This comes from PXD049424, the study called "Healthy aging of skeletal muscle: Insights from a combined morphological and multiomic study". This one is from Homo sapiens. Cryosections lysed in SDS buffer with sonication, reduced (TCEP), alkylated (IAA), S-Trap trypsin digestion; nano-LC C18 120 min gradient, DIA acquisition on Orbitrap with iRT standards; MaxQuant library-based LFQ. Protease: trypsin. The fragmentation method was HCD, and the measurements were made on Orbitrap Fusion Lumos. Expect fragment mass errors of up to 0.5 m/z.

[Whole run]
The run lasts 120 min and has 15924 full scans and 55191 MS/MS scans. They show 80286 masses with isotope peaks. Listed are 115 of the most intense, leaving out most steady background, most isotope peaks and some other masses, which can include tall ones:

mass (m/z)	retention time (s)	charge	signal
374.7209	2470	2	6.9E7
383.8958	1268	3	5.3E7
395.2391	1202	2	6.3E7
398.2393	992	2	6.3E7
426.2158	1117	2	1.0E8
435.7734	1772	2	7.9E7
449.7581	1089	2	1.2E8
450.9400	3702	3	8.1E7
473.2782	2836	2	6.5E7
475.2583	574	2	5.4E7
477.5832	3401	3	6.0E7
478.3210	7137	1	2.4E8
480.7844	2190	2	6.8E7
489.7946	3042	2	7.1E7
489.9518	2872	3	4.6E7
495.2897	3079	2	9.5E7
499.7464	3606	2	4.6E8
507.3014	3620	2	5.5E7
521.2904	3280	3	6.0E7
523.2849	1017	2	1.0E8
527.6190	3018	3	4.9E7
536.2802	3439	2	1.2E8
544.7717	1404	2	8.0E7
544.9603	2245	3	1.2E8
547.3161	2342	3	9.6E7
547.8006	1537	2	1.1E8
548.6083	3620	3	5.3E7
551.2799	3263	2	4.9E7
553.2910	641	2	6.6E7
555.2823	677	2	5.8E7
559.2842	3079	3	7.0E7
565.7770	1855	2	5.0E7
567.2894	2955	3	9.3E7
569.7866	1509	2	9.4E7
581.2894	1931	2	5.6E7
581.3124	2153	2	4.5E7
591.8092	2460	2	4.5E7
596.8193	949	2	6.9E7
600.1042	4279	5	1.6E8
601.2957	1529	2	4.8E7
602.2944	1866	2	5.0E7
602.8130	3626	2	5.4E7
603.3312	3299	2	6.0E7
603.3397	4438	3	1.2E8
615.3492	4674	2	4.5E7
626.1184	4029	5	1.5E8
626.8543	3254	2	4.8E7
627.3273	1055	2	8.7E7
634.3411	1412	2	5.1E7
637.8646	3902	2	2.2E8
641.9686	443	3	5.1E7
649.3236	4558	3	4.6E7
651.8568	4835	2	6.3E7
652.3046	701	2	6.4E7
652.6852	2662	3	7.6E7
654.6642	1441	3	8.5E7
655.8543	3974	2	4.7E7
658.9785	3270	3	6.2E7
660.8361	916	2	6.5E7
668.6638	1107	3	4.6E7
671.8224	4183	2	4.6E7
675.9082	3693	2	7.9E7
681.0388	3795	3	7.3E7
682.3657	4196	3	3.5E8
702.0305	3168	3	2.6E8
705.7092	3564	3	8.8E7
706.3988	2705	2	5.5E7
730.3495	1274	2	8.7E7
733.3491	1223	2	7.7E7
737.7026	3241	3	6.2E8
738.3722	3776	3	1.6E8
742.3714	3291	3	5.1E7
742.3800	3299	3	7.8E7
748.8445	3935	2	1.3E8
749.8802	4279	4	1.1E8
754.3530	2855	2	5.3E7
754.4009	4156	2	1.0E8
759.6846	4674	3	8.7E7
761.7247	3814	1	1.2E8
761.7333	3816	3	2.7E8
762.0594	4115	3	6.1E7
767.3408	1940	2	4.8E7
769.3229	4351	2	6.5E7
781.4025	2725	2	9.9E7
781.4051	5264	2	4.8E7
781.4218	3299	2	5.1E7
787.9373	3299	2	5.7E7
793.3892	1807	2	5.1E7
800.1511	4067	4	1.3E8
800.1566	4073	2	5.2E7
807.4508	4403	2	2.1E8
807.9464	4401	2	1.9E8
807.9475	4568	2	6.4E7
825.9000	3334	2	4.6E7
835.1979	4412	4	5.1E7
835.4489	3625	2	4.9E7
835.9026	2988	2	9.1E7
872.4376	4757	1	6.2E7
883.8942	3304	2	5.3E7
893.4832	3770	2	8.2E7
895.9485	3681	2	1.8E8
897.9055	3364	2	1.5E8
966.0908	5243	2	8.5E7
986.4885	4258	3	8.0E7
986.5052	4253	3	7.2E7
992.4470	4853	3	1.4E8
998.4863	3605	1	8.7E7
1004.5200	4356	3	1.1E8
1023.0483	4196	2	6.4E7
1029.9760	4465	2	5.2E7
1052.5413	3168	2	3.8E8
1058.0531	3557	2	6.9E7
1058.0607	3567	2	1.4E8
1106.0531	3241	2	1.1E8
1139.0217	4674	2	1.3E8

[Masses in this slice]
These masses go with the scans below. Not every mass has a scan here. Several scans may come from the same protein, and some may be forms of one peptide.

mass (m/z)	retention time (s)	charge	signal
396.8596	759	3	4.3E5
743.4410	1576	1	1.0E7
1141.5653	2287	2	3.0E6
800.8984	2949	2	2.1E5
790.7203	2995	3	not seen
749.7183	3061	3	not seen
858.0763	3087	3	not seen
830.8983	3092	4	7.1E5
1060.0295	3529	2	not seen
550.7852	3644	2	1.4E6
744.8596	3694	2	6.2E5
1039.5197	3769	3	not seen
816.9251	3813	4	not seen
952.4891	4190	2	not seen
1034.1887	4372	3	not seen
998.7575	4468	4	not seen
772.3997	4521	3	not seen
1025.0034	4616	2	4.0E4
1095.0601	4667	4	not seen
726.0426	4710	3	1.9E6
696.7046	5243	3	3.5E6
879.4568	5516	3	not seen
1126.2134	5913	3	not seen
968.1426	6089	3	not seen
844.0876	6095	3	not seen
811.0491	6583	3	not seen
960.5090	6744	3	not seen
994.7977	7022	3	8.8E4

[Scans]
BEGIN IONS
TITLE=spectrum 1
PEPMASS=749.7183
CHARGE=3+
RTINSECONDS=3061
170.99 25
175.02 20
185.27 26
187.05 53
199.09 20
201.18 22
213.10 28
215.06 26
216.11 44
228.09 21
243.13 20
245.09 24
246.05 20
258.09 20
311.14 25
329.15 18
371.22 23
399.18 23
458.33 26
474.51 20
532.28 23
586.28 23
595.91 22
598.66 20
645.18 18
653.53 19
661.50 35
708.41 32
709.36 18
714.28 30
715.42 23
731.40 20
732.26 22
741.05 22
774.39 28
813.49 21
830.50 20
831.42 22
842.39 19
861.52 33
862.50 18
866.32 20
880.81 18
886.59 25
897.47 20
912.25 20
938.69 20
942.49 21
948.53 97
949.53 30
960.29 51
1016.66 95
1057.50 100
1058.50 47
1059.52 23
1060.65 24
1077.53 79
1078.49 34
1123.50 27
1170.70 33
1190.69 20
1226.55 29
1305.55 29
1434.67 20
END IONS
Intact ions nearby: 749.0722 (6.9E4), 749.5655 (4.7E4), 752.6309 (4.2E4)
Candidates, best first:
#1 SKLEQQVEDLESSLEQEKK, secure
From: Myosin-3 (MYH3, P11055)
Fragment matches: y4+ = 532.28 | y5+ +E = 661.50 | y6+ +L = 774.39 | y7+ +S = 861.52 | y8+ +S = 948.53 | y9+ +E = 1077.53 | y10+ +L = 1190.69 | y10++ = 595.91 | y11+ +D = 1305.55 | y11++ = 653.53 | y12+ +E = 1434.67 | y14++ +QV = 831.42 | y16++ +EQ = 960.29 | y17++ +L = 1016.66 | b2+ +SK = 216.11 | b3+ +L = 329.15 | b4+ +E = 458.33 | b5+ +Q = 586.28 | b6+ +Q = 714.28 | b7+ +V = 813.49 | b8+ +E = 942.49 | b9+ +D = 1057.50 | b10+ +L = 1170.70 | y15-H2O++ = 886.59 | b2-NH3+ = 199.09 | b3-H2O+ = 311.14 | y7+ isotope = 862.50 | y8+ isotope = 949.53 | b9+ isotope = 1058.50 | y9+ isotope = 1078.49

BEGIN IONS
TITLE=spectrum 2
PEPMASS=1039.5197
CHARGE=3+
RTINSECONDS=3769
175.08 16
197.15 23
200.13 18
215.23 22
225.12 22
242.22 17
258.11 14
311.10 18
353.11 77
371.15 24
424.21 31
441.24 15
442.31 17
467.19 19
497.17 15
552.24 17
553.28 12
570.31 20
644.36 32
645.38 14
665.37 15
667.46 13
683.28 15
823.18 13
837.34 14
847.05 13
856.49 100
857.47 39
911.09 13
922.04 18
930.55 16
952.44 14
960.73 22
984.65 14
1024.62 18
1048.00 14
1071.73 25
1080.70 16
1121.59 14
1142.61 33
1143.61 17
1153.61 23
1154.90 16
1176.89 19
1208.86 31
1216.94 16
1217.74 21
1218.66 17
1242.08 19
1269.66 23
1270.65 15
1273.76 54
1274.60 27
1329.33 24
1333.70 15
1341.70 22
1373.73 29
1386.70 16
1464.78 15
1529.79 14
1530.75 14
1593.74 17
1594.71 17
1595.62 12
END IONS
Candidates, best first:
#1 ELQAQLQEQQVQVEMDM[Oxidation]SKPDLTAALR selected as M+1, favoured
From: Desmin (DES, P17661), if the peptide is right
Fragment matches: y1+ +R = 175.08 | y6+ = 644.36 | y8+ +PD = 856.49 | y9+ +K = 984.65 | y10+ +S = 1071.73 | y11+ +M[Oxidation] = 1218.66 | y12+ +D = 1333.70 | y12++ = 667.46 | y13+ +M = 1464.78 | y14+ +E = 1593.74 | y15++ +V = 847.05 | y16++ +Q = 911.09 | y17++ +V = 960.73 | y18++ +Q = 1024.62 | y22++ = 1273.76 | b3+ +ELQ = 371.15 | b4+ +A = 442.31 | b5+ +Q = 570.31 | b6+ +L = 683.28 | b2-H2O+ = 225.12 | b3-H2O+ = 353.11 | b4-H2O+ = 424.21 | b5-H2O+ = 552.24 | b6-H2O+ = 665.37 | b19-H2O++ = 1121.59 | a2+ = 215.23 | y6+ isotope = 645.38 | y8+ isotope = 857.47 | y14+ isotope = 1594.71

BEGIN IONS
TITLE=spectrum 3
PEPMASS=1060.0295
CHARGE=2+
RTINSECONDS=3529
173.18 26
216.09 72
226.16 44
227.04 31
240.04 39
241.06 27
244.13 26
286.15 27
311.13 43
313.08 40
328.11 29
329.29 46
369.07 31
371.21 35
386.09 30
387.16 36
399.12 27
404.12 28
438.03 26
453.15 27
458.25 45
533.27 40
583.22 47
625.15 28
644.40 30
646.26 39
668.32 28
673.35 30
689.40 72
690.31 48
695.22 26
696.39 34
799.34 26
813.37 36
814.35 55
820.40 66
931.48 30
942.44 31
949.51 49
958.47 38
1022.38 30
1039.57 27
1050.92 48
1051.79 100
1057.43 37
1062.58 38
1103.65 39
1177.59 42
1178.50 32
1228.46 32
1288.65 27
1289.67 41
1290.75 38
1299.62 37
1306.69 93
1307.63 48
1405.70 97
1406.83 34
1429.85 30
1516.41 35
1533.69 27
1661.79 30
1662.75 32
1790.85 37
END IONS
Relative to scan 1, this peptide measures about 128.09 Da lighter. The peaks in common include that scan's b2+, b3+, b4+, b7+, b8+ and b9+. Shifted by that mass: that scan's y4+ to 404.12 (y3+ here), y5+ to 533.27 (y4+ here), y6+ to 646.26 (y5+ here), y8+ to 820.40 (y7+ here), y9+ to 949.51 (y8+ here).
Candidates, best first:
#1 SKLEQQVEDLESSLEQEK, secure
From: Myosin-3 (MYH3, P11055)
Fragment matches: y3+ +QEK = 404.12 | y4+ +E = 533.27 | y5+ +L = 646.26 | y7+ +SS = 820.40 | y8+ +E = 949.51 | y9+ +L = 1062.58 | y10+ +D = 1177.59 | y11+ +E = 1306.69 | y12+ +V = 1405.70 | y13+ +Q = 1533.69 | y14+ +Q = 1661.79 | y15+ +E = 1790.85 | b2+ +SK = 216.09 | b3+ +L = 329.29 | b4+ +E = 458.25 | b7+ +QQV = 813.37 | b8+ +E = 942.44 | b9+ +D = 1057.43 | b11+ +LE = 1299.62 | y11-H2O+ = 1288.65 | b6-H2O+ = 696.39 | b9-H2O+ = 1039.57 | precursor-H2O++ = 1050.92 | y10+ isotope = 1178.50 | y11+ isotope = 1307.63 | y12+ isotope = 1406.83 | y14+ isotope = 1662.75

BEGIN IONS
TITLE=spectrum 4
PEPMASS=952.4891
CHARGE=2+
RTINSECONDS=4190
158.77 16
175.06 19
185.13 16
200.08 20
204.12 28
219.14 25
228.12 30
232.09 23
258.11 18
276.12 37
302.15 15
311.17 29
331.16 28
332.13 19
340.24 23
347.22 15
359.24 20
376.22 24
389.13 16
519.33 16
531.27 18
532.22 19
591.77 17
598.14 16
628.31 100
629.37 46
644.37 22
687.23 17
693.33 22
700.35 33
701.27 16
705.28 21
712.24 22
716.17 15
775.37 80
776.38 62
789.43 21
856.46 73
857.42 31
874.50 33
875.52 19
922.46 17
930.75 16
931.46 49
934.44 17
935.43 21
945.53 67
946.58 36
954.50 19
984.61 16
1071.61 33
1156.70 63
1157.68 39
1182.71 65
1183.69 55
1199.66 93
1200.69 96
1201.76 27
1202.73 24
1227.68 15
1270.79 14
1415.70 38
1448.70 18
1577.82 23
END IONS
Candidates, best first:
#1 VQVEMDMSKPDLTAALR, probable
From: Desmin (DES, P17661)
Fragment matches: y1+ +R = 175.06 | y3+ +AL = 359.24 | y5+ +TA = 531.27 | y6+ +L = 644.37 | y8+ +PD = 856.46 | y9+ +K = 984.61 | y10+ +S = 1071.61 | y13+ +MDM = 1448.70 | y14+ +E = 1577.82 | y14++ = 789.43 | b2+ +VQ = 228.12 | a2+ = 200.08 | y8+ isotope = 857.42

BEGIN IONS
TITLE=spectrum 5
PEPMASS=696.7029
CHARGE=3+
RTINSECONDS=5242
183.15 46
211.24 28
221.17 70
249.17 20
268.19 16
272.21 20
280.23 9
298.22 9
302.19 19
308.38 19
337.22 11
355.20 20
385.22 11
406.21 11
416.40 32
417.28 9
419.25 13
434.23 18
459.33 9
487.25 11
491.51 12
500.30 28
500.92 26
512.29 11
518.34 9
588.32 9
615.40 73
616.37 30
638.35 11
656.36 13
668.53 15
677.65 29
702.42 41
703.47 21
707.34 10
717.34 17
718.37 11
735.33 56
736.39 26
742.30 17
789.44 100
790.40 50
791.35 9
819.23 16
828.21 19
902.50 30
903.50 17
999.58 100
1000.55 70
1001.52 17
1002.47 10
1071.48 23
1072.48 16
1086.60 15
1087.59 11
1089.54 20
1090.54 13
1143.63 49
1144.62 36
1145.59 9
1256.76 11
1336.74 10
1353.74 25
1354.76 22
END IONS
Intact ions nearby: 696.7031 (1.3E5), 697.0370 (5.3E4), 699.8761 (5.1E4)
Candidates, best first:
#1 TFGGAPGFPLGSPLSSPVFPR, secure
From: Desmin (DES, P17661)
Fragment matches: y2+ +PR = 272.21 | y3+ +F = 419.25 | y4+ +V = 518.34 | y5+ +P = 615.40 | y5++ = 308.38 | y6+ +S = 702.42 | y7+ +S = 789.44 | y8+ +L = 902.50 | y9+ +P = 999.58 | y10+ +S = 1086.60 | y11+ +G = 1143.63 | y12+ +L = 1256.76 | y13+ +P = 1353.74 | y13++ = 677.65 | y16++ +PGF = 828.21 | b2+ +TF = 249.17 | b5+ +GGA = 434.23 | b7+ +PG = 588.32 | b8+ +F = 735.33 | b12+ = 1089.54 | y13-NH3+ = 1336.74 | y13-H2O++ = 668.53 | b8-H2O+ = 717.34 | a2+ = 221.17 | a5+ = 406.21 | a8+ = 707.34 | y4-H2O+ or y9++ = 500.30 | y5+ isotope = 616.37 | y6+ isotope = 703.47 | b8+ isotope = 736.39 | y7+ isotope = 790.40 | y8+ isotope = 903.50 | y9+ isotope = 1000.55 | y10+ isotope = 1087.59 | b12+ isotope = 1090.54 | y11+ isotope = 1144.62 | y13+ isotope = 1354.76

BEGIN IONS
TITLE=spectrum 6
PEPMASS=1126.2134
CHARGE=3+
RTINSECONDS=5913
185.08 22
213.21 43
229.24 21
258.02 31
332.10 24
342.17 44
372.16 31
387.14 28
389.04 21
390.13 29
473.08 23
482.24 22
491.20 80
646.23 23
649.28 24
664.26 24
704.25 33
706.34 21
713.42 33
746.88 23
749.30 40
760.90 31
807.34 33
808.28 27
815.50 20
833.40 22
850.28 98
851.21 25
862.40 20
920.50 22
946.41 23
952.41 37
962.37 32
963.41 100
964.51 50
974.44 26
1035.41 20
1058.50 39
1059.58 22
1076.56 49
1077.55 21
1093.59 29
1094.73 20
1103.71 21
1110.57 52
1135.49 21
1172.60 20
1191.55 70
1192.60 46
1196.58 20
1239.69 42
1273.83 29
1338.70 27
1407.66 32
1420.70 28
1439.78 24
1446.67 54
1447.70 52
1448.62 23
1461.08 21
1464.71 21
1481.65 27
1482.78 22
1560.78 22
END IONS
Candidates, best first:
#1 TPSSYGAGELLDFSLADAVNQEFLTTRTN[Deamidated]EK selected as M+1, probable
From: Desmin (DES, P17661)
Fragment matches: y6+ = 749.30 | y9+ +FLT = 1110.57 | y10+ +E = 1239.69 | y12+ +NQ = 1481.65 | y26++ = 1420.70 | b7+ = 664.26 | b9+ +GE = 850.28 | b11+ +LL = 1076.56 | b12+ +D = 1191.55 | b13+ +F = 1338.70 | y7-NH3+ = 833.40 | y12-NH3+ = 1464.71 | b7-H2O+ = 646.23 | b11-H2O+ = 1058.50 | b14-H2O+ = 1407.66 | b15-H2O++ = 760.90 | a3+ = 258.02 | y8++ or b10++ = 482.24 | y8-NH3+ or b10-NH3+ = 946.41 | b10+ or y8+ = 963.41 | b9+ isotope = 851.21 | b11-H2O+ isotope = 1059.58 | b11+ isotope = 1077.55 | b12+ isotope = 1192.60 | y12+ isotope = 1482.78

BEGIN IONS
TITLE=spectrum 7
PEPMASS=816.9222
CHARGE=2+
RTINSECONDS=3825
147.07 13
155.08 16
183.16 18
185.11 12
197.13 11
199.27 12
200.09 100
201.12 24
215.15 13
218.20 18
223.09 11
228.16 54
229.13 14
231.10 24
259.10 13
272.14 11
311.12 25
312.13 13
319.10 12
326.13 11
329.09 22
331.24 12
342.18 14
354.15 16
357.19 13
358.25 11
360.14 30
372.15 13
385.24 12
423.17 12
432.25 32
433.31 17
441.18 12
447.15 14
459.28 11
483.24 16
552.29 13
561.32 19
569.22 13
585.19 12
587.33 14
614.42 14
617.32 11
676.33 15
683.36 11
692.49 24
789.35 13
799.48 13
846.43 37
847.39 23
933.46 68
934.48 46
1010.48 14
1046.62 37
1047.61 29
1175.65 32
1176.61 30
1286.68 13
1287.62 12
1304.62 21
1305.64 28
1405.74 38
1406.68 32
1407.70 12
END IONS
Candidates, best first:
#1 NLTEELSGLDETIAK, secure
From: Myosin-3 (MYH3, P11055)
Fragment matches: y1+ +K = 147.07 | y2+ +A = 218.20 | y3+ +I = 331.24 | y4+ +T = 432.25 | y5+ +E = 561.32 | y6+ +D = 676.33 | y7+ +L = 789.35 | y8+ +G = 846.43 | y9+ +S = 933.46 | y10+ +L = 1046.62 | y11+ +E = 1175.65 | y12+ +E = 1304.62 | y13+ +T = 1405.74 | b2+ +NL = 228.16 | b3+ +T = 329.09 | b5+ +EE = 587.33 | y12-H2O+ = 1286.68 | b3-H2O+ = 311.12 | b4-NH3+ = 441.18 | b5-H2O+ = 569.22 | b6-NH3+ = 683.36 | a2+ = 200.09 | y8+ isotope = 847.39 | y9+ isotope = 934.48 | y10+ isotope = 1047.61 | y11+ isotope = 1176.61 | y13+ isotope = 1406.68

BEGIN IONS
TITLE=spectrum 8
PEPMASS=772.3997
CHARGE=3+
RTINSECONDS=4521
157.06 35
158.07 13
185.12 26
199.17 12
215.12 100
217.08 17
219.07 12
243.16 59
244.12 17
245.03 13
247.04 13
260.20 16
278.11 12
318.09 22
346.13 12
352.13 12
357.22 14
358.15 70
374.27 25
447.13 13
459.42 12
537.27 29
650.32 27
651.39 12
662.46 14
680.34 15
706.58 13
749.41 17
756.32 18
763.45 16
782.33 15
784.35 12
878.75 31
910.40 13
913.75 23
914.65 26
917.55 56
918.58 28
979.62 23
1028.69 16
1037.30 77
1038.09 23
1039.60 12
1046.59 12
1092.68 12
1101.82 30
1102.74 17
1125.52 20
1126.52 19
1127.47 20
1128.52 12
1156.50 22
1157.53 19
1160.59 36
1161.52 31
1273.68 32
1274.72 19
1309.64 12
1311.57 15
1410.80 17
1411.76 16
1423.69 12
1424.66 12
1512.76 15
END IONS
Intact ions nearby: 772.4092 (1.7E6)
Candidates, best first:
#1 IEDMAMLTHLNEPAVLYNLK, secure
From: Myosin-3 (MYH3, P11055)
Fragment matches: y2+ +LK = 260.20 | y3+ +N = 374.27 | y4+ +Y = 537.27 | y5+ +L = 650.32 | y6+ +V = 749.41 | y8+ +PA = 917.55 | y8++ = 459.42 | y9+ +E = 1046.59 | y10+ +N = 1160.59 | y11+ +L = 1273.68 | y12+ +H = 1410.80 | y13++ +T = 756.32 | y15++ +ML = 878.75 | y17++ +MA = 979.62 | y18++ +D = 1037.30 | y19++ +E = 1101.82 | b2+ +IE = 243.16 | b3+ +D = 358.15 | b14++ = 784.35 | y3-NH3+ = 357.22 | y19-H2O++ = 1092.68 | a2+ = 215.12 | y5+ isotope = 651.39 | y8+ isotope = 918.58 | y10+ isotope = 1161.52 | y11+ isotope = 1274.72 | y12+ isotope = 1411.76

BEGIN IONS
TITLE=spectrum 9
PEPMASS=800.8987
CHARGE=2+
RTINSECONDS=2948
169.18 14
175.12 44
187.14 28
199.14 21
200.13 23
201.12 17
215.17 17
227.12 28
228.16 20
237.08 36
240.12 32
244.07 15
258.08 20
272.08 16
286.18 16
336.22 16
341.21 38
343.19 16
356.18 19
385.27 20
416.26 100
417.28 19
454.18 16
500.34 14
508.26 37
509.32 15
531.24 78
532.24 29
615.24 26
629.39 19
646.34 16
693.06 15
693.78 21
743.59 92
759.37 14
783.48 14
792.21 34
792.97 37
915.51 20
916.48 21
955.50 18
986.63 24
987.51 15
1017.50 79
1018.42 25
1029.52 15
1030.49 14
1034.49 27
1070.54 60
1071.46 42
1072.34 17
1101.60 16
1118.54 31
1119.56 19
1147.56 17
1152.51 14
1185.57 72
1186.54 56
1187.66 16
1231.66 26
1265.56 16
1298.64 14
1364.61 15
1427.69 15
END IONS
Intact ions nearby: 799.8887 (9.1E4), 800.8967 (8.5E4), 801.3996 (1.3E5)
Candidates, best first:
#1 DVERDNLLDDLQR, secure
From: Desmin (DES, P17661)
Fragment matches: y1+ +R = 175.12 | y3+ +LQ = 416.26 | y4+ +D = 531.24 | y5+ +D = 646.34 | y6+ +L = 759.37 | y8+ +NL = 986.63 | y9+ +D = 1101.60 | y11++ +ER = 693.78 | y12++ +V = 743.59 | b2+ +DV = 215.17 | b4+ +ER = 500.34 | b5+ +D = 615.24 | b8+ +NLL = 955.50 | b9+ +D = 1070.54 | b10+ +D = 1185.57 | b11+ +L = 1298.64 | y2-NH3+ = 286.18 | a2+ = 187.14 | y10++ or y5-NH3+ = 629.39 | precursor-H2O++ = 792.21 | y3+ isotope = 417.28 | y4+ isotope = 532.24 | y8+ isotope = 987.51 | b9+ isotope = 1071.46 | b10+ isotope = 1186.54

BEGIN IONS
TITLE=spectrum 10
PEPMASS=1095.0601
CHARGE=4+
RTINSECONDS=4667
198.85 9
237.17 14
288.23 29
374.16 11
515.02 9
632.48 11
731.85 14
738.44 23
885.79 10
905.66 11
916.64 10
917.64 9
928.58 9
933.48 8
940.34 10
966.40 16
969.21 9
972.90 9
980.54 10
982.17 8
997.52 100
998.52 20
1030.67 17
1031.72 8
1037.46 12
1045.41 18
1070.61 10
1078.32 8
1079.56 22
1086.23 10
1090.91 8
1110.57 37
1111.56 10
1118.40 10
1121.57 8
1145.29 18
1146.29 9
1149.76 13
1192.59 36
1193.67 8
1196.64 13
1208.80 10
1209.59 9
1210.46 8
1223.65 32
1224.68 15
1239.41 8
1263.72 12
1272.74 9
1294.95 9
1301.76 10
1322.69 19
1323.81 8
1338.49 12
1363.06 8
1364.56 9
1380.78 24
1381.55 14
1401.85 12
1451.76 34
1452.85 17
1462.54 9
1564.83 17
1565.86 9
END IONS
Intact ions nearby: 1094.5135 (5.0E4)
Candidates, best first:
#1 VHEEEIRELQAQLQEQQVQVEMDMSKPDLTAALRDIR selected as M+1, favoured
#2 VHEEEIRELQAQLQ[Deamidated]EQQVQVEMDMSKPDLTAALRDIR, outside chance
From: Desmin (DES, P17661), if the peptide is right
Fragment matches (top candidate): y2+ +IR = 288.23 | y9++ = 515.02 | y21++ = 1208.80 | y33+++ = 1294.95 | y35+++ +EE = 1380.78 | b2+ +VH = 237.17 | b10++ = 632.48 | b12++ +AQ = 731.85 | b22++ = 1338.49 | y11-NH3+ = 1223.65 | b19-H2O++ = 1149.76 | y22++ or b21++ = 1272.74 | y11-NH3+ isotope = 1224.68

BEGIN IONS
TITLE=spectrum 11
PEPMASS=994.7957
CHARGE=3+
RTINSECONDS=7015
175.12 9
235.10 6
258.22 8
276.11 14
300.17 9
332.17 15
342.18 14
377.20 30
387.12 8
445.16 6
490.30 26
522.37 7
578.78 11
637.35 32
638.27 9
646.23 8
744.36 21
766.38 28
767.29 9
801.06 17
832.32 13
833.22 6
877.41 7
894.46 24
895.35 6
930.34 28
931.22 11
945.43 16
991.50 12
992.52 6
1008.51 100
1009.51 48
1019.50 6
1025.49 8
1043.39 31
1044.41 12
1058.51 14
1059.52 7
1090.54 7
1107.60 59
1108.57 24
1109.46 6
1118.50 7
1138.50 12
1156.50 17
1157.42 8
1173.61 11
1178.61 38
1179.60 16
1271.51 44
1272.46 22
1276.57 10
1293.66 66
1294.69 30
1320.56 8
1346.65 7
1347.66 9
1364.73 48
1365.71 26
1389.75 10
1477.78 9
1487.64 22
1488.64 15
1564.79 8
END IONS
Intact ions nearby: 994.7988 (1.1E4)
Candidates, best first:
#1 T[Phospho]PSSYGAGELLDFSLADAVNQEFLTTR, uncertain
#2 TPS[Phospho]SYGAGELLDFSLADAVNQEFLTTR, outside chance
#3 TPSS[Phospho]YGAGELLDFSLADAVNQEFLTTR, outside chance
From: Desmin (DES, P17661)
Fragment matches (top candidate): y1+ +R = 175.12 | y2+ +T = 276.11 | y3+ +T = 377.20 | y4+ +L = 490.30 | y5+ +F = 637.35 | y6+ +E = 766.38 | y7+ +Q = 894.46 | y8+ +N = 1008.51 | y9+ +V = 1107.60 | y10+ +A = 1178.61 | y11+ +D = 1293.66 | y12+ +A = 1364.73 | y13+ +L = 1477.78 | y14+ +S = 1564.79 | b9+ = 930.34 | b10+ +L = 1043.39 | b10++ = 522.37 | b11+ +L = 1156.50 | b11++ = 578.78 | b12+ +D = 1271.51 | y2-H2O+ = 258.22 | y7-NH3+ = 877.41 | y8-NH3+ = 991.50 | y9-NH3+ = 1090.54 | y11-NH3+ = 1276.57 | y12-H2O+ = 1346.65 | y12-NH3+ = 1347.66 | b7-H3PO4+ = 646.23 | b9-H3PO4+ = 832.32 | b10-H3PO4+ = 945.43 | b10-H2O+ = 1025.49 | b11-H3PO4+ = 1058.51 | b11-H2O+ = 1138.50 | b13-H3PO4+ = 1320.56 | b14-H2O+ = 1487.64 | b15-H2O++ = 801.06 | b7+ or b14-H2O++ = 744.36 | b22++ or b12-H3PO4+ = 1173.61 | y5+ isotope = 638.27 | y6+ isotope = 767.29 | b9-H3PO4+ isotope = 833.22 | y7+ isotope = 895.35 | b9+ isotope = 931.22 | y8-NH3+ isotope = 992.52 | y8+ isotope = 1009.51 | b10+ isotope = 1044.41 | b11-H3PO4+ isotope = 1059.52 | y9+ isotope = 1108.57 | b11+ isotope = 1157.42 | y10+ isotope = 1179.60 | b12+ isotope = 1272.46 | y11+ isotope = 1294.69 | y12+ isotope = 1365.71 | b14-H2O+ isotope = 1488.64

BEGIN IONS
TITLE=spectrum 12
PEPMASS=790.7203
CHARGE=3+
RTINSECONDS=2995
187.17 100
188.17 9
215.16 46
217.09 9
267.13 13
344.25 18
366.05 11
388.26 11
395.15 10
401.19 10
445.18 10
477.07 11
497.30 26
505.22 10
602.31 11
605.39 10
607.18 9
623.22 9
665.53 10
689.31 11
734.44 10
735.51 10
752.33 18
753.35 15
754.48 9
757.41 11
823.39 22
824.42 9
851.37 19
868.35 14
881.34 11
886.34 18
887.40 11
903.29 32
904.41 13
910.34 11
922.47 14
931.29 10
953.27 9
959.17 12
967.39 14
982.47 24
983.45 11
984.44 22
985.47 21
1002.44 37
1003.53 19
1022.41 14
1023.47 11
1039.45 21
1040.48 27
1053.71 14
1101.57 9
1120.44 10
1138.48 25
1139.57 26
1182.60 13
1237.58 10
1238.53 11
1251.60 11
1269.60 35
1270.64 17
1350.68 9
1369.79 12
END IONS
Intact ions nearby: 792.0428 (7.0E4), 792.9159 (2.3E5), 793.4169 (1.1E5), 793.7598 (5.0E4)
Candidates, best first:
#1 TIETR[Deamidated]DGEVVSEATQQQHEVL, probable
From: Desmin (DES, P17661)
Fragment matches: y4+ = 497.30 | y6+ +QQ = 753.35 | y7+ +Q = 881.34 | y8+ +T = 982.47 | y10+ +EA = 1182.60 | y11+ +S = 1269.60 | y13++ +VV = 734.44 | b2+ +TI = 215.16 | b3+ +E = 344.25 | b4+ +T = 445.18 | b5+ +R[Deamidated] = 602.31 | b8+ +DGE = 903.29 | b9+ +V = 1002.44 | b10+ +V = 1101.57 | y11-H2O+ = 1251.60 | y12-H2O+ = 1350.68 | b8-NH3+ = 886.34 | b9-H2O+ = 984.44 | a2+ = 187.17 | a6+ = 689.31 | b7-NH3+ or y20+++ = 757.41 | y6+ isotope = 754.48 | b8-NH3+ isotope = 887.40 | b8+ isotope = 904.41 | y8+ isotope = 983.45 | b9+ isotope = 1003.53 | y11+ isotope = 1270.64

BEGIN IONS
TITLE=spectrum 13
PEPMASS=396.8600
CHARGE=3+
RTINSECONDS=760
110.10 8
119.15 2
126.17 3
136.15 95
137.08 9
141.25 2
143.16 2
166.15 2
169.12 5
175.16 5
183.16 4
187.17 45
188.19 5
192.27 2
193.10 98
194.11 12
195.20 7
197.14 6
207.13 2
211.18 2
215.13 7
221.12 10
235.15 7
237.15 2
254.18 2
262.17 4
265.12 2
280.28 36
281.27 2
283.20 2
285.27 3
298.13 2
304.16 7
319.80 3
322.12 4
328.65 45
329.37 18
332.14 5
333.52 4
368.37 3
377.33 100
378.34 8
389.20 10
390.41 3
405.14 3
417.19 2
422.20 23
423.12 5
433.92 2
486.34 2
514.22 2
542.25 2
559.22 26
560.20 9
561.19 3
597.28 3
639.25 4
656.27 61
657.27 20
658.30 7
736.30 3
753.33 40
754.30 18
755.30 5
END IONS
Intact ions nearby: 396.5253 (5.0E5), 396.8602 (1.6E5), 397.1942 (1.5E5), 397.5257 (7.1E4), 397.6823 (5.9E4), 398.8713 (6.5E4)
Candidates, best first:
#1 GYTLPPHC[Carbamidomethyl]SR selected as M+1, probable
From: Creatine kinase M-type (CKM, P06732)
Fragment matches: y1+ +R = 175.16 | y2+ +S = 262.17 | y3+ +C[Carbamidomethyl] = 422.20 | y4+ +H = 559.22 | y4++ = 280.28 | y5+ +P = 656.27 | y5++ = 328.65 | y6+ +P = 753.33 | y6++ = 377.33 | b2+ +GY = 221.12 | b3+ +T = 322.12 | y3-NH3+ = 405.14 | y5-NH3+ = 639.25 | y6-NH3+ = 736.30 | b3-H2O+ = 304.16 | b4-H2O+ = 417.19 | a2+ = 193.10 | imm(H) = 110.10 | imm(Y) = 136.15 | y3+ isotope = 423.12 | y4+ isotope = 560.20 | y5+ isotope = 657.27 | y6+ isotope = 754.30

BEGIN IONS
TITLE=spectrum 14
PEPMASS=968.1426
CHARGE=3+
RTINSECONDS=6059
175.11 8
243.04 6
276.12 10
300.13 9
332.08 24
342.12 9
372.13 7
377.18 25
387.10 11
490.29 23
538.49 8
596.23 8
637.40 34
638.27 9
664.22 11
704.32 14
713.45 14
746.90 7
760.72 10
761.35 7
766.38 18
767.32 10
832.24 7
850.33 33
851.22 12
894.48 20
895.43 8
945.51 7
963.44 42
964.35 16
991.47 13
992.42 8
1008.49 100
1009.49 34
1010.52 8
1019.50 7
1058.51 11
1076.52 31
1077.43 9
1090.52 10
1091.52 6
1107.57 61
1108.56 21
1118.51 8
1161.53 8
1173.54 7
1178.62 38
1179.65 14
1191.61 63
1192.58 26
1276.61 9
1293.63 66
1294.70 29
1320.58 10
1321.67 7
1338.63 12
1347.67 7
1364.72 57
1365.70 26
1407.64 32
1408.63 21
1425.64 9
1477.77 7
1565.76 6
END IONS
Candidates, best first:
#1 TPSSYGAGELLDFSLADAVNQEFLTTR, secure
From: Desmin (DES, P17661)
Fragment matches: y1+ +R = 175.11 | y2+ +T = 276.12 | y3+ +T = 377.18 | y4+ +L = 490.29 | y5+ +F = 637.40 | y6+ +E = 766.38 | y7+ +Q = 894.48 | y8+ +N = 1008.49 | y9+ +V = 1107.57 | y10+ +A = 1178.62 | y11+ +D = 1293.63 | y12+ +A = 1364.72 | y13+ +L = 1477.77 | b7+ = 664.22 | b9+ +GE = 850.33 | b10+ +L = 963.44 | b11+ +L = 1076.52 | b12+ +D = 1191.61 | b12++ = 596.23 | b13+ +F = 1338.63 | b14+ +S = 1425.64 | b14++ = 713.45 | y8-NH3+ = 991.47 | y9-NH3+ = 1090.52 | y10-NH3+ = 1161.53 | y11-NH3+ = 1276.61 | y12-NH3+ = 1347.67 | b9-H2O+ = 832.24 | b10-H2O+ = 945.51 | b11-H2O+ = 1058.51 | b12-H2O+ = 1173.54 | b13-H2O+ = 1320.58 | b14-H2O+ = 1407.64 | b14-H2O++ or b8-NH3+ = 704.32 | y5+ isotope = 638.27 | y6+ isotope = 767.32 | b9+ isotope = 851.22 | y7+ isotope = 895.43 | b10+ isotope = 964.35 | y8-NH3+ isotope = 992.42 | y8+ isotope = 1009.49 | b11+ isotope = 1077.43 | y9+ isotope = 1108.56 | y10+ isotope = 1179.65 | b12+ isotope = 1192.58 | y11+ isotope = 1294.70 | b13-H2O+ isotope = 1321.67 | y12+ isotope = 1365.70 | b14-H2O+ isotope = 1408.63

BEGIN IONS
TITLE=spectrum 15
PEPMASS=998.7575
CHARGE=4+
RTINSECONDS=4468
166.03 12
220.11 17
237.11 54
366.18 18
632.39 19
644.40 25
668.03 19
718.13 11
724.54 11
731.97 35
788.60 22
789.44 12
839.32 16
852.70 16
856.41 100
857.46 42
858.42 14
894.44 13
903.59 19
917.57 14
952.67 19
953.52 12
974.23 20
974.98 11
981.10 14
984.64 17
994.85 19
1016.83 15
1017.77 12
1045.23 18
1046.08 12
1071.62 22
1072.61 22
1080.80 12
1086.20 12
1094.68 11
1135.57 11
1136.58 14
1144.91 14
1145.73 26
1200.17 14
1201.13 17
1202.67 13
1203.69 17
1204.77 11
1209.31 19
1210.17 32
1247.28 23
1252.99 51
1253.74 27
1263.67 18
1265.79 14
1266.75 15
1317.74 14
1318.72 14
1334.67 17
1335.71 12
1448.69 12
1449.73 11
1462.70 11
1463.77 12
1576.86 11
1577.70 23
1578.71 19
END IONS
Against scan 4, this peptide measures about 2088.04 Da heavier. Recurring here: that scan's y6+, y8+, y9+, y10+, y13+ and y14+.
Candidates, best first:
#1 VHEEEIRELQAQLQEQQVQVEMDMSKPDLTAALR, probable
From: Desmin (DES, P17661)
Fragment matches: y6+ = 644.40 | y8+ +PD = 856.41 | y9+ +K = 984.64 | y10+ +S = 1071.62 | y11+ +M = 1202.67 | y12+ +D = 1317.74 | y13+ +M = 1448.69 | y14+ +E = 1577.70 | y17++ +VQV = 952.67 | y18++ +Q = 1016.83 | y19++ +Q = 1080.80 | y20++ +E = 1144.91 | y21++ +Q = 1209.31 | y22++ +L = 1265.79 | y32+++ = 1252.99 | b2+ +VH = 237.11 | b3+ +E = 366.18 | b9+ = 1135.57 | b10+ +Q = 1263.67 | b10++ = 632.39 | b11+ +A = 1334.67 | b11++ = 668.03 | b12+ +Q = 1462.70 | b12++ = 731.97 | b13++ +L = 788.60 | b14++ +Q = 852.70 | b16++ +EQ = 981.10 | b17++ +Q = 1045.23 | b18++ +V = 1094.68 | y8+ isotope = 857.46 | y12+ isotope = 1318.72 | b11+ isotope = 1335.71 | y13+ isotope = 1449.73 | b12+ isotope = 1463.77 | y14+ isotope = 1578.71

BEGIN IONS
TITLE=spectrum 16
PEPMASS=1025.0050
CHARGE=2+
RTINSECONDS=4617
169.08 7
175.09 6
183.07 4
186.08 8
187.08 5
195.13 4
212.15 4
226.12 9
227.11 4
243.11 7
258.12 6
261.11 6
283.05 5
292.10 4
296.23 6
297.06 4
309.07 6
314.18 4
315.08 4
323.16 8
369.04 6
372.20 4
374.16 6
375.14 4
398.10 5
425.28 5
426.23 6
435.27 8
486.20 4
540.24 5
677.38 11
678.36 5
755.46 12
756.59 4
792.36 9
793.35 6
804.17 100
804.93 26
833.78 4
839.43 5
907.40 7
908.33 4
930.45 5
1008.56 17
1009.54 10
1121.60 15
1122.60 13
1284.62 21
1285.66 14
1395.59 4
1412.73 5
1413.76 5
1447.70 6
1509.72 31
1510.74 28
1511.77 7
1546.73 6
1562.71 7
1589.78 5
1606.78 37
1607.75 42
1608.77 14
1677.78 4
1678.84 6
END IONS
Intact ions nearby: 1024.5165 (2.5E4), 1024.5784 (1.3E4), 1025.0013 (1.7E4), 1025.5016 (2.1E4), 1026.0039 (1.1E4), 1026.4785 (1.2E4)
Candidates, best first:
#1 GQGEAPPQYLTDDLEFLR, secure
From: Transforming acidic coiled-coil-containing protein 2 (TACC2, O95359)
Fragment matches: y1+ +R = 175.09 | y3+ +FL = 435.27 | y5+ +LE = 677.38 | y6+ +D = 792.36 | y7+ +D = 907.40 | y8+ +T = 1008.56 | y9+ +L = 1121.60 | y10+ +Y = 1284.62 | y11+ +Q = 1412.73 | y12+ +P = 1509.72 | y12++ = 755.46 | y13+ +P = 1606.78 | y13++ = 804.17 | y14+ +A = 1677.78 | y14++ = 839.43 | b2+ +GQ = 186.08 | b3+ +G = 243.11 | b4+ +E = 372.20 | b6+ +AP = 540.24 | y11-NH3+ = 1395.59 | y13-NH3+ = 1589.78 | b2-NH3+ = 169.08 | b3-NH3+ = 226.12 | b5-H2O+ = 425.28 | b5-NH3+ = 426.23 | y5+ isotope = 678.36 | y7+ isotope = 908.33 | y8+ isotope = 1009.54 | y9+ isotope = 1122.60 | y10+ isotope = 1285.66 | y12+ isotope = 1510.74 | y13+ isotope = 1607.75

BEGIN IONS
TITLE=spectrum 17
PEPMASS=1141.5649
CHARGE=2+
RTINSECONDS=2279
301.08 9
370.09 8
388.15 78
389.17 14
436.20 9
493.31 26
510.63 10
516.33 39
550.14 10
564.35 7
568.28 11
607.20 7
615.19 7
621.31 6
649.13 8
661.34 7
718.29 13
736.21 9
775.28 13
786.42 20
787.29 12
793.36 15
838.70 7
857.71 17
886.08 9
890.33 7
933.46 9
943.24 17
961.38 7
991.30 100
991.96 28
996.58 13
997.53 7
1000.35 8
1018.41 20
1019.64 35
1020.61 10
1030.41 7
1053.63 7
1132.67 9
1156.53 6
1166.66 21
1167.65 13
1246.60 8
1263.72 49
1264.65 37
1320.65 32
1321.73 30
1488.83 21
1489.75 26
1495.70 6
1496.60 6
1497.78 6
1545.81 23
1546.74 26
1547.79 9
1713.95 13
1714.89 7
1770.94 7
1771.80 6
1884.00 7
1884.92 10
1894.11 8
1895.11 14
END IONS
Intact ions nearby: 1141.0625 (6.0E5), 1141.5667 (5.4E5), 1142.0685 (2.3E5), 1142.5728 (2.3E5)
Candidates, best first: unknown

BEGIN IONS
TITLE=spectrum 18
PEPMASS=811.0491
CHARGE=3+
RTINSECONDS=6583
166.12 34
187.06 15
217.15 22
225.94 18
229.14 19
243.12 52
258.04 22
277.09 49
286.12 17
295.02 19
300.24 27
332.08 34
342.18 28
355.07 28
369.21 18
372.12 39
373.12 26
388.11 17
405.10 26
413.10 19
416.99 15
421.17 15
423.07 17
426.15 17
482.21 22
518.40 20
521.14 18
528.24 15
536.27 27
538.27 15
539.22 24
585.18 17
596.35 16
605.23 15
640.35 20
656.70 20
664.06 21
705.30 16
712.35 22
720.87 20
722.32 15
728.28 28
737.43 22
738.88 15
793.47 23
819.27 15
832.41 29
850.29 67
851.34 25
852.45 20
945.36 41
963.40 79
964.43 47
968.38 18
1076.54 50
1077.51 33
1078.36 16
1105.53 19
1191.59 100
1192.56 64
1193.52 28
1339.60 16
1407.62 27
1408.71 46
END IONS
Against scan 14, the neutral mass is about 471.28 Da lighter. The peaks in common include scan 14's b9+, b10+, b11+, b12+ and b12++. Moved by the same mass: that scan's y5+ to 166.12 (y1+ here), y6+ to 295.02 (y2+ here), y7+ to 423.07 (y3+ here).
Candidates, best first:
#1 TPSSYGAGELLDFSLADAVNQEF, secure
From: Desmin (DES, P17661)
Fragment matches: y1+ +F = 166.12 | y2+ +E = 295.02 | y3+ +Q = 423.07 | b3+ +TPS = 286.12 | b5+ +SY = 536.27 | b9+ = 850.29 | b10+ +L = 963.40 | b11+ +L = 1076.54 | b12+ +D = 1191.59 | b12++ = 596.35 | y2-H2O+ = 277.09 | b4-H2O+ = 355.07 | b9-H2O+ = 832.41 | b10-H2O+ = 945.36 | b14-H2O+ = 1407.62 | b9+ isotope = 851.34 | b10+ isotope = 964.43 | b11+ isotope = 1077.51 | b12+ isotope = 1192.56

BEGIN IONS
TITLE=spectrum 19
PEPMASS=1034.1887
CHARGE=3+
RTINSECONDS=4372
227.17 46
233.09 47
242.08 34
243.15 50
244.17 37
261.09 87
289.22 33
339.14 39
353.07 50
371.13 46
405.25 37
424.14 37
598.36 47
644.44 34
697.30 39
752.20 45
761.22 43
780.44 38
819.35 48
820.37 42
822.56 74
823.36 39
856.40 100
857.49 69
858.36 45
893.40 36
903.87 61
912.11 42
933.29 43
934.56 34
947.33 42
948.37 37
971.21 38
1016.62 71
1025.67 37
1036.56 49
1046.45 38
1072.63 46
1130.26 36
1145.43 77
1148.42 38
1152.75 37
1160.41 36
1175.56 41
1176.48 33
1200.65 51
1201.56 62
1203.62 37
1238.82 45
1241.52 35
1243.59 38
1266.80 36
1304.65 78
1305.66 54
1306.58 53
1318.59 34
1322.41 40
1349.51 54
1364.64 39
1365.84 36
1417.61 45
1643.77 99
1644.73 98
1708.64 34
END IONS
Candidates, best first: none found

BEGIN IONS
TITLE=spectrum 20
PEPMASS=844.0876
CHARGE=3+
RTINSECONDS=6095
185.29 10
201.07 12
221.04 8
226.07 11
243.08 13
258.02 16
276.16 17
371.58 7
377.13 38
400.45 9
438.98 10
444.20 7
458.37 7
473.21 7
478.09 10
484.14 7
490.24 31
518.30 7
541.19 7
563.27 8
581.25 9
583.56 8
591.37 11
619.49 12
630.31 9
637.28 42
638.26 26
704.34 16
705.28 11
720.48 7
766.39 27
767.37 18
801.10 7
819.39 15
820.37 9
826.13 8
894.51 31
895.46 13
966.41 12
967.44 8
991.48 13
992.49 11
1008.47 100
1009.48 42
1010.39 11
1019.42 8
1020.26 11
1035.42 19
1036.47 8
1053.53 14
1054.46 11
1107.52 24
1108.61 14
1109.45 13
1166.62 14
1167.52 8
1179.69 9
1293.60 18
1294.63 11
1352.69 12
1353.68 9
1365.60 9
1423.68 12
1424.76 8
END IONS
Compared with scan 14, the neutral mass is about 372.17 Da lighter. Shared peaks include that scan's y3+, y4+, y5+, y6+, y7+, y8+, y9+ and y11+. Shifted by that mass: scan 14's b9+ to 478.09 (b5+ here), b10+ to 591.37 (b6+ here), b11+ to 704.34 (b7+ here), b12+ to 819.39 (b8+ here), b13+ to 966.41 (b9+ here).
Candidates, best first:
#1 YGAGELLDFSLADAVNQEFLTTR, secure
From: Desmin (DES, P17661)
Fragment matches: y2+ +TR = 276.16 | y3+ +T = 377.13 | y4+ +L = 490.24 | y5+ +F = 637.28 | y6+ +E = 766.39 | y7+ +Q = 894.51 | y8+ +N = 1008.47 | y9+ +V = 1107.52 | y11+ +DA = 1293.60 | b2+ +YG = 221.04 | b5+ +AGE = 478.09 | b6+ +L = 591.37 | b7+ +L = 704.34 | b8+ +D = 819.39 | b9+ +F = 966.41 | b10+ +S = 1053.53 | b11+ +L = 1166.62 | b12++ +A = 619.49 | b13+ +D = 1352.69 | b14+ +A = 1423.68 | y4-NH3+ = 473.21 | y8-NH3+ = 991.48 | b10-H2O+ = 1035.42 | a6+ = 563.27 | y6+ isotope = 767.37 | b8+ isotope = 820.37 | y7+ isotope = 895.46 | b9+ isotope = 967.44 | y8-NH3+ isotope = 992.49 | y8+ isotope = 1009.48 | b10-H2O+ isotope = 1036.47 | b10+ isotope = 1054.46 | y9+ isotope = 1108.61 | b11+ isotope = 1167.52 | y11+ isotope = 1294.63 | b13+ isotope = 1353.68 | b14+ isotope = 1424.76

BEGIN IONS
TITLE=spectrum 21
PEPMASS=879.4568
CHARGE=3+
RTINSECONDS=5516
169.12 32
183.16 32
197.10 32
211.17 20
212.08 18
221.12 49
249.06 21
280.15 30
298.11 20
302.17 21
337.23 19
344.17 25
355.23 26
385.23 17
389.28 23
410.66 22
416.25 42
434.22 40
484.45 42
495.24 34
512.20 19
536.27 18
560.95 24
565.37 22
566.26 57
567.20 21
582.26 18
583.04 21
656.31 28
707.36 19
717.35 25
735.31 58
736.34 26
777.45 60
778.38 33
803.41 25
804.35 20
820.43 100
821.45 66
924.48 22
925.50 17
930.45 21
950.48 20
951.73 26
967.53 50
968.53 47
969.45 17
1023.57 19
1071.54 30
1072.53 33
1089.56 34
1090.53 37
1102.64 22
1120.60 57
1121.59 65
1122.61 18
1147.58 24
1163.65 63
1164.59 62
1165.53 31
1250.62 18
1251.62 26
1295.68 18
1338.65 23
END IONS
Candidates, best first:
#1 TFGGAPGFPLGSPLSSPVFPR[Deamidated]AGFGSK, uncertain
From: Desmin (DES, P17661), if the peptide is right
Fragment matches: y5+ = 495.24 | y6+ +A = 566.26 | y8+ +PR[Deamidated] = 820.43 | y8++ = 410.66 | y9+ +F = 967.53 | y11+ +PV = 1163.65 | y11++ = 582.26 | y12+ +S = 1250.62 | y19++ = 951.73 | b2+ +TF = 249.06 | b5+ +GGA = 434.22 | b8+ +PGF = 735.31 | b12+ = 1089.56 | y8-NH3+ = 803.41 | y9-NH3+ = 950.48 | a2+ = 221.12 | a8+ = 707.36 | y14+++ or y9++ = 484.45 | b12-H2O+ or b22++ = 1071.54 | y6+ isotope = 567.20 | b8+ isotope = 736.34 | y8+ isotope = 821.45

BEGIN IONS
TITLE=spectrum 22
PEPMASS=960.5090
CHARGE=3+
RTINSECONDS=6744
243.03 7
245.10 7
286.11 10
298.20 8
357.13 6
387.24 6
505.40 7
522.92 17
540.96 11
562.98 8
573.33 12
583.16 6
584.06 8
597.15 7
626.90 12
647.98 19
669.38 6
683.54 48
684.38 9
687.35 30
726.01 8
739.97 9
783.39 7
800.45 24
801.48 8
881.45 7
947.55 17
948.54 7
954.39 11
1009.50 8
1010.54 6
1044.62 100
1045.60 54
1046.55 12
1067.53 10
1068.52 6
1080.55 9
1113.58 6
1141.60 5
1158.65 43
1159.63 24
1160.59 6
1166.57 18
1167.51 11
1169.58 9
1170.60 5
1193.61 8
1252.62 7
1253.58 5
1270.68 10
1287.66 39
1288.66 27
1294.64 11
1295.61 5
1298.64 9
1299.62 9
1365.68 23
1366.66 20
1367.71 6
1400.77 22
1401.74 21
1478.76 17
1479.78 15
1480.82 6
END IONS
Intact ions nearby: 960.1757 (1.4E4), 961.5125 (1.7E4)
Candidates, best first:
#1 LGDPAEYAHLVQAIIENPFLNGEVIR selected as M+1, probable
From: 3-hydroxyacyl-CoA dehydrogenase type-2 (HSD17B10, Q99714)
Fragment matches: y3+ +VIR = 387.24 | y5+ +GE = 573.33 | y6+ +N = 687.35 | y7+ +L = 800.45 | y8+ +F = 947.55 | y9+ +P = 1044.62 | y9++ = 522.92 | y10+ +N = 1158.65 | y11+ +E = 1287.66 | y12+ +I = 1400.77 | b3+ +LGD = 286.11 | b6+ +PAE = 583.16 | b9+ +YAH = 954.39 | b10+ +L = 1067.53 | b11+ +V = 1166.57 | b12+ +Q = 1294.64 | b12++ = 647.98 | b13+ +A = 1365.68 | b13++ = 683.54 | b14+ +I = 1478.76 | b14++ = 739.97 | y6-H2O+ = 669.38 | y7-NH3+ = 783.39 | y10-NH3+ = 1141.60 | y11-NH3+ = 1270.68 | y7+ isotope = 801.48 | y8+ isotope = 948.54 | y9+ isotope = 1045.60 | b10+ isotope = 1068.52 | y10+ isotope = 1159.63 | b11+ isotope = 1167.51 | y11+ isotope = 1288.66 | b12+ isotope = 1295.61 | b13+ isotope = 1366.66 | y12+ isotope = 1401.74 | b14+ isotope = 1479.78

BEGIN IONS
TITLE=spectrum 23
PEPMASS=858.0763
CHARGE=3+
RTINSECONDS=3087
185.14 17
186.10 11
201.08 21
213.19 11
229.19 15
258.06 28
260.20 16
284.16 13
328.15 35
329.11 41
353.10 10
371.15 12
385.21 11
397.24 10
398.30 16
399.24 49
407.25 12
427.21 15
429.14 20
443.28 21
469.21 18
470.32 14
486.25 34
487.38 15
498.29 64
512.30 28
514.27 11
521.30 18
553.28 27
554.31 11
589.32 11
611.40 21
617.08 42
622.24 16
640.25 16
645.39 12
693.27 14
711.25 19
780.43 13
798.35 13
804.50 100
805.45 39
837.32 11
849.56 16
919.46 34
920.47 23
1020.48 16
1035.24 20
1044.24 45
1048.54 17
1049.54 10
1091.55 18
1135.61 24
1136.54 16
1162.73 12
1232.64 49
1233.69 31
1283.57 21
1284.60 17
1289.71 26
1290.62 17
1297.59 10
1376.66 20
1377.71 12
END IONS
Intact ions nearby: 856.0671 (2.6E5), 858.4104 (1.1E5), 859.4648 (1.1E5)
Candidates, best first:
#1 AGEAR[Deamidated]PGPTAESASGPSEDPSVNFLK, probable
From: Sequestosome-1 (SQSTM1, Q13501)
Fragment matches: y2+ +LK = 260.20 | y3+ +F = 407.25 | y4+ +N = 521.30 | y7+ +PSV = 804.50 | y8+ +D = 919.46 | y9+ +E = 1048.54 | y10+ +S = 1135.61 | y11+ +P = 1232.64 | y11++ = 617.08 | y12+ +G = 1289.71 | y12++ = 645.39 | y13+ +S = 1376.66 | y21++ = 1044.24 | b3+ +AGE = 258.06 | b4+ +A = 329.11 | b5+ +R[Deamidated] = 486.25 | b7+ +PG = 640.25 | b14+ = 1283.57 | b5-NH3+ = 469.21 | b7-H2O+ = 622.24 | b11-H2O+ = 1020.48 | b5+ isotope = 487.38 | y7+ isotope = 805.45 | y8+ isotope = 920.47 | y9+ isotope = 1049.54 | y10+ isotope = 1136.54 | y11+ isotope = 1233.69 | b14+ isotope = 1284.60 | y12+ isotope = 1290.62 | y13+ isotope = 1377.71

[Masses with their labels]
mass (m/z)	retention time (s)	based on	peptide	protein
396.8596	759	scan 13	GYTLPPHC[Carbamidomethyl]SR selected as M+1	CKM
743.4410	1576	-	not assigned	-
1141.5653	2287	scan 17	not assigned	-
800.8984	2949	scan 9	DVERDNLLDDLQR	DES
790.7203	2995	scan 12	TIETR[Deamidated]DGEVVSEATQQQHEVL	DES
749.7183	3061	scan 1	SKLEQQVEDLESSLEQEKK	MYH3
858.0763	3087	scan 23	AGEAR[Deamidated]PGPTAESASGPSEDPSVNFLK	SQSTM1
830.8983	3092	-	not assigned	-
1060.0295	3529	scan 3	SKLEQQVEDLESSLEQEK	MYH3
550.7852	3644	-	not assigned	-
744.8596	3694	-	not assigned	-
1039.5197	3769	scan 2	ELQAQLQEQQVQVEMDM[Oxidation]SKPDLTAALR selected as M+1 (uncertain)	DES, if the peptide is right
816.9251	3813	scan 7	NLTEELSGLDETIAK	MYH3
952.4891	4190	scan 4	VQVEMDMSKPDLTAALR	DES
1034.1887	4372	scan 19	not assigned	-
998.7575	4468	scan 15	VHEEEIRELQAQLQEQQVQVEMDMSKPDLTAALR	DES
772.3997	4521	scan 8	IEDMAMLTHLNEPAVLYNLK	MYH3
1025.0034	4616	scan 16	GQGEAPPQYLTDDLEFLR	TACC2
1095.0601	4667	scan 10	VHEEEIRELQAQLQEQQVQVEMDMSKPDLTAALRDIR selected as M+1 (uncertain)	DES, if the peptide is right
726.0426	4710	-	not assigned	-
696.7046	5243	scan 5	TFGGAPGFPLGSPLSSPVFPR	DES
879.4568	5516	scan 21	TFGGAPGFPLGSPLSSPVFPR[Deamidated]AGFGSK (only a guess)	DES, if the peptide is right
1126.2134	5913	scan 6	TPSSYGAGELLDFSLADAVNQEFLTTRTN[Deamidated]EK selected as M+1	DES
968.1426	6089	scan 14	TPSSYGAGELLDFSLADAVNQEFLTTR	DES
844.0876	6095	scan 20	YGAGELLDFSLADAVNQEFLTTR	DES
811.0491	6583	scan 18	TPSSYGAGELLDFSLADAVNQEF	DES
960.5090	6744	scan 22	LGDPAEYAHLVQAIIENPFLNGEVIR selected as M+1	HSD17B10
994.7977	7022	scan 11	T[Phospho]PSSYGAGELLDFSLADAVNQEFLTTR (site uncertain)	DES

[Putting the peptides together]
- Scans 1, 3, 7 and 8: 4 peptides of Myosin-3 (MYH3, P11055). These scans cover residues 88-107, 978-992 and 1026-1044 of its 1940 residues.
- Scans 4, 5, 6, 9, 11, 12, 14, 15, 18 and 20: 9 peptides of Desmin (DES, P17661). These scans cover residues 17-37, 79-109, 177-189, 242-275 and 450-470 of its 470 residues. Scans 2, 10 and 21 may belong here too.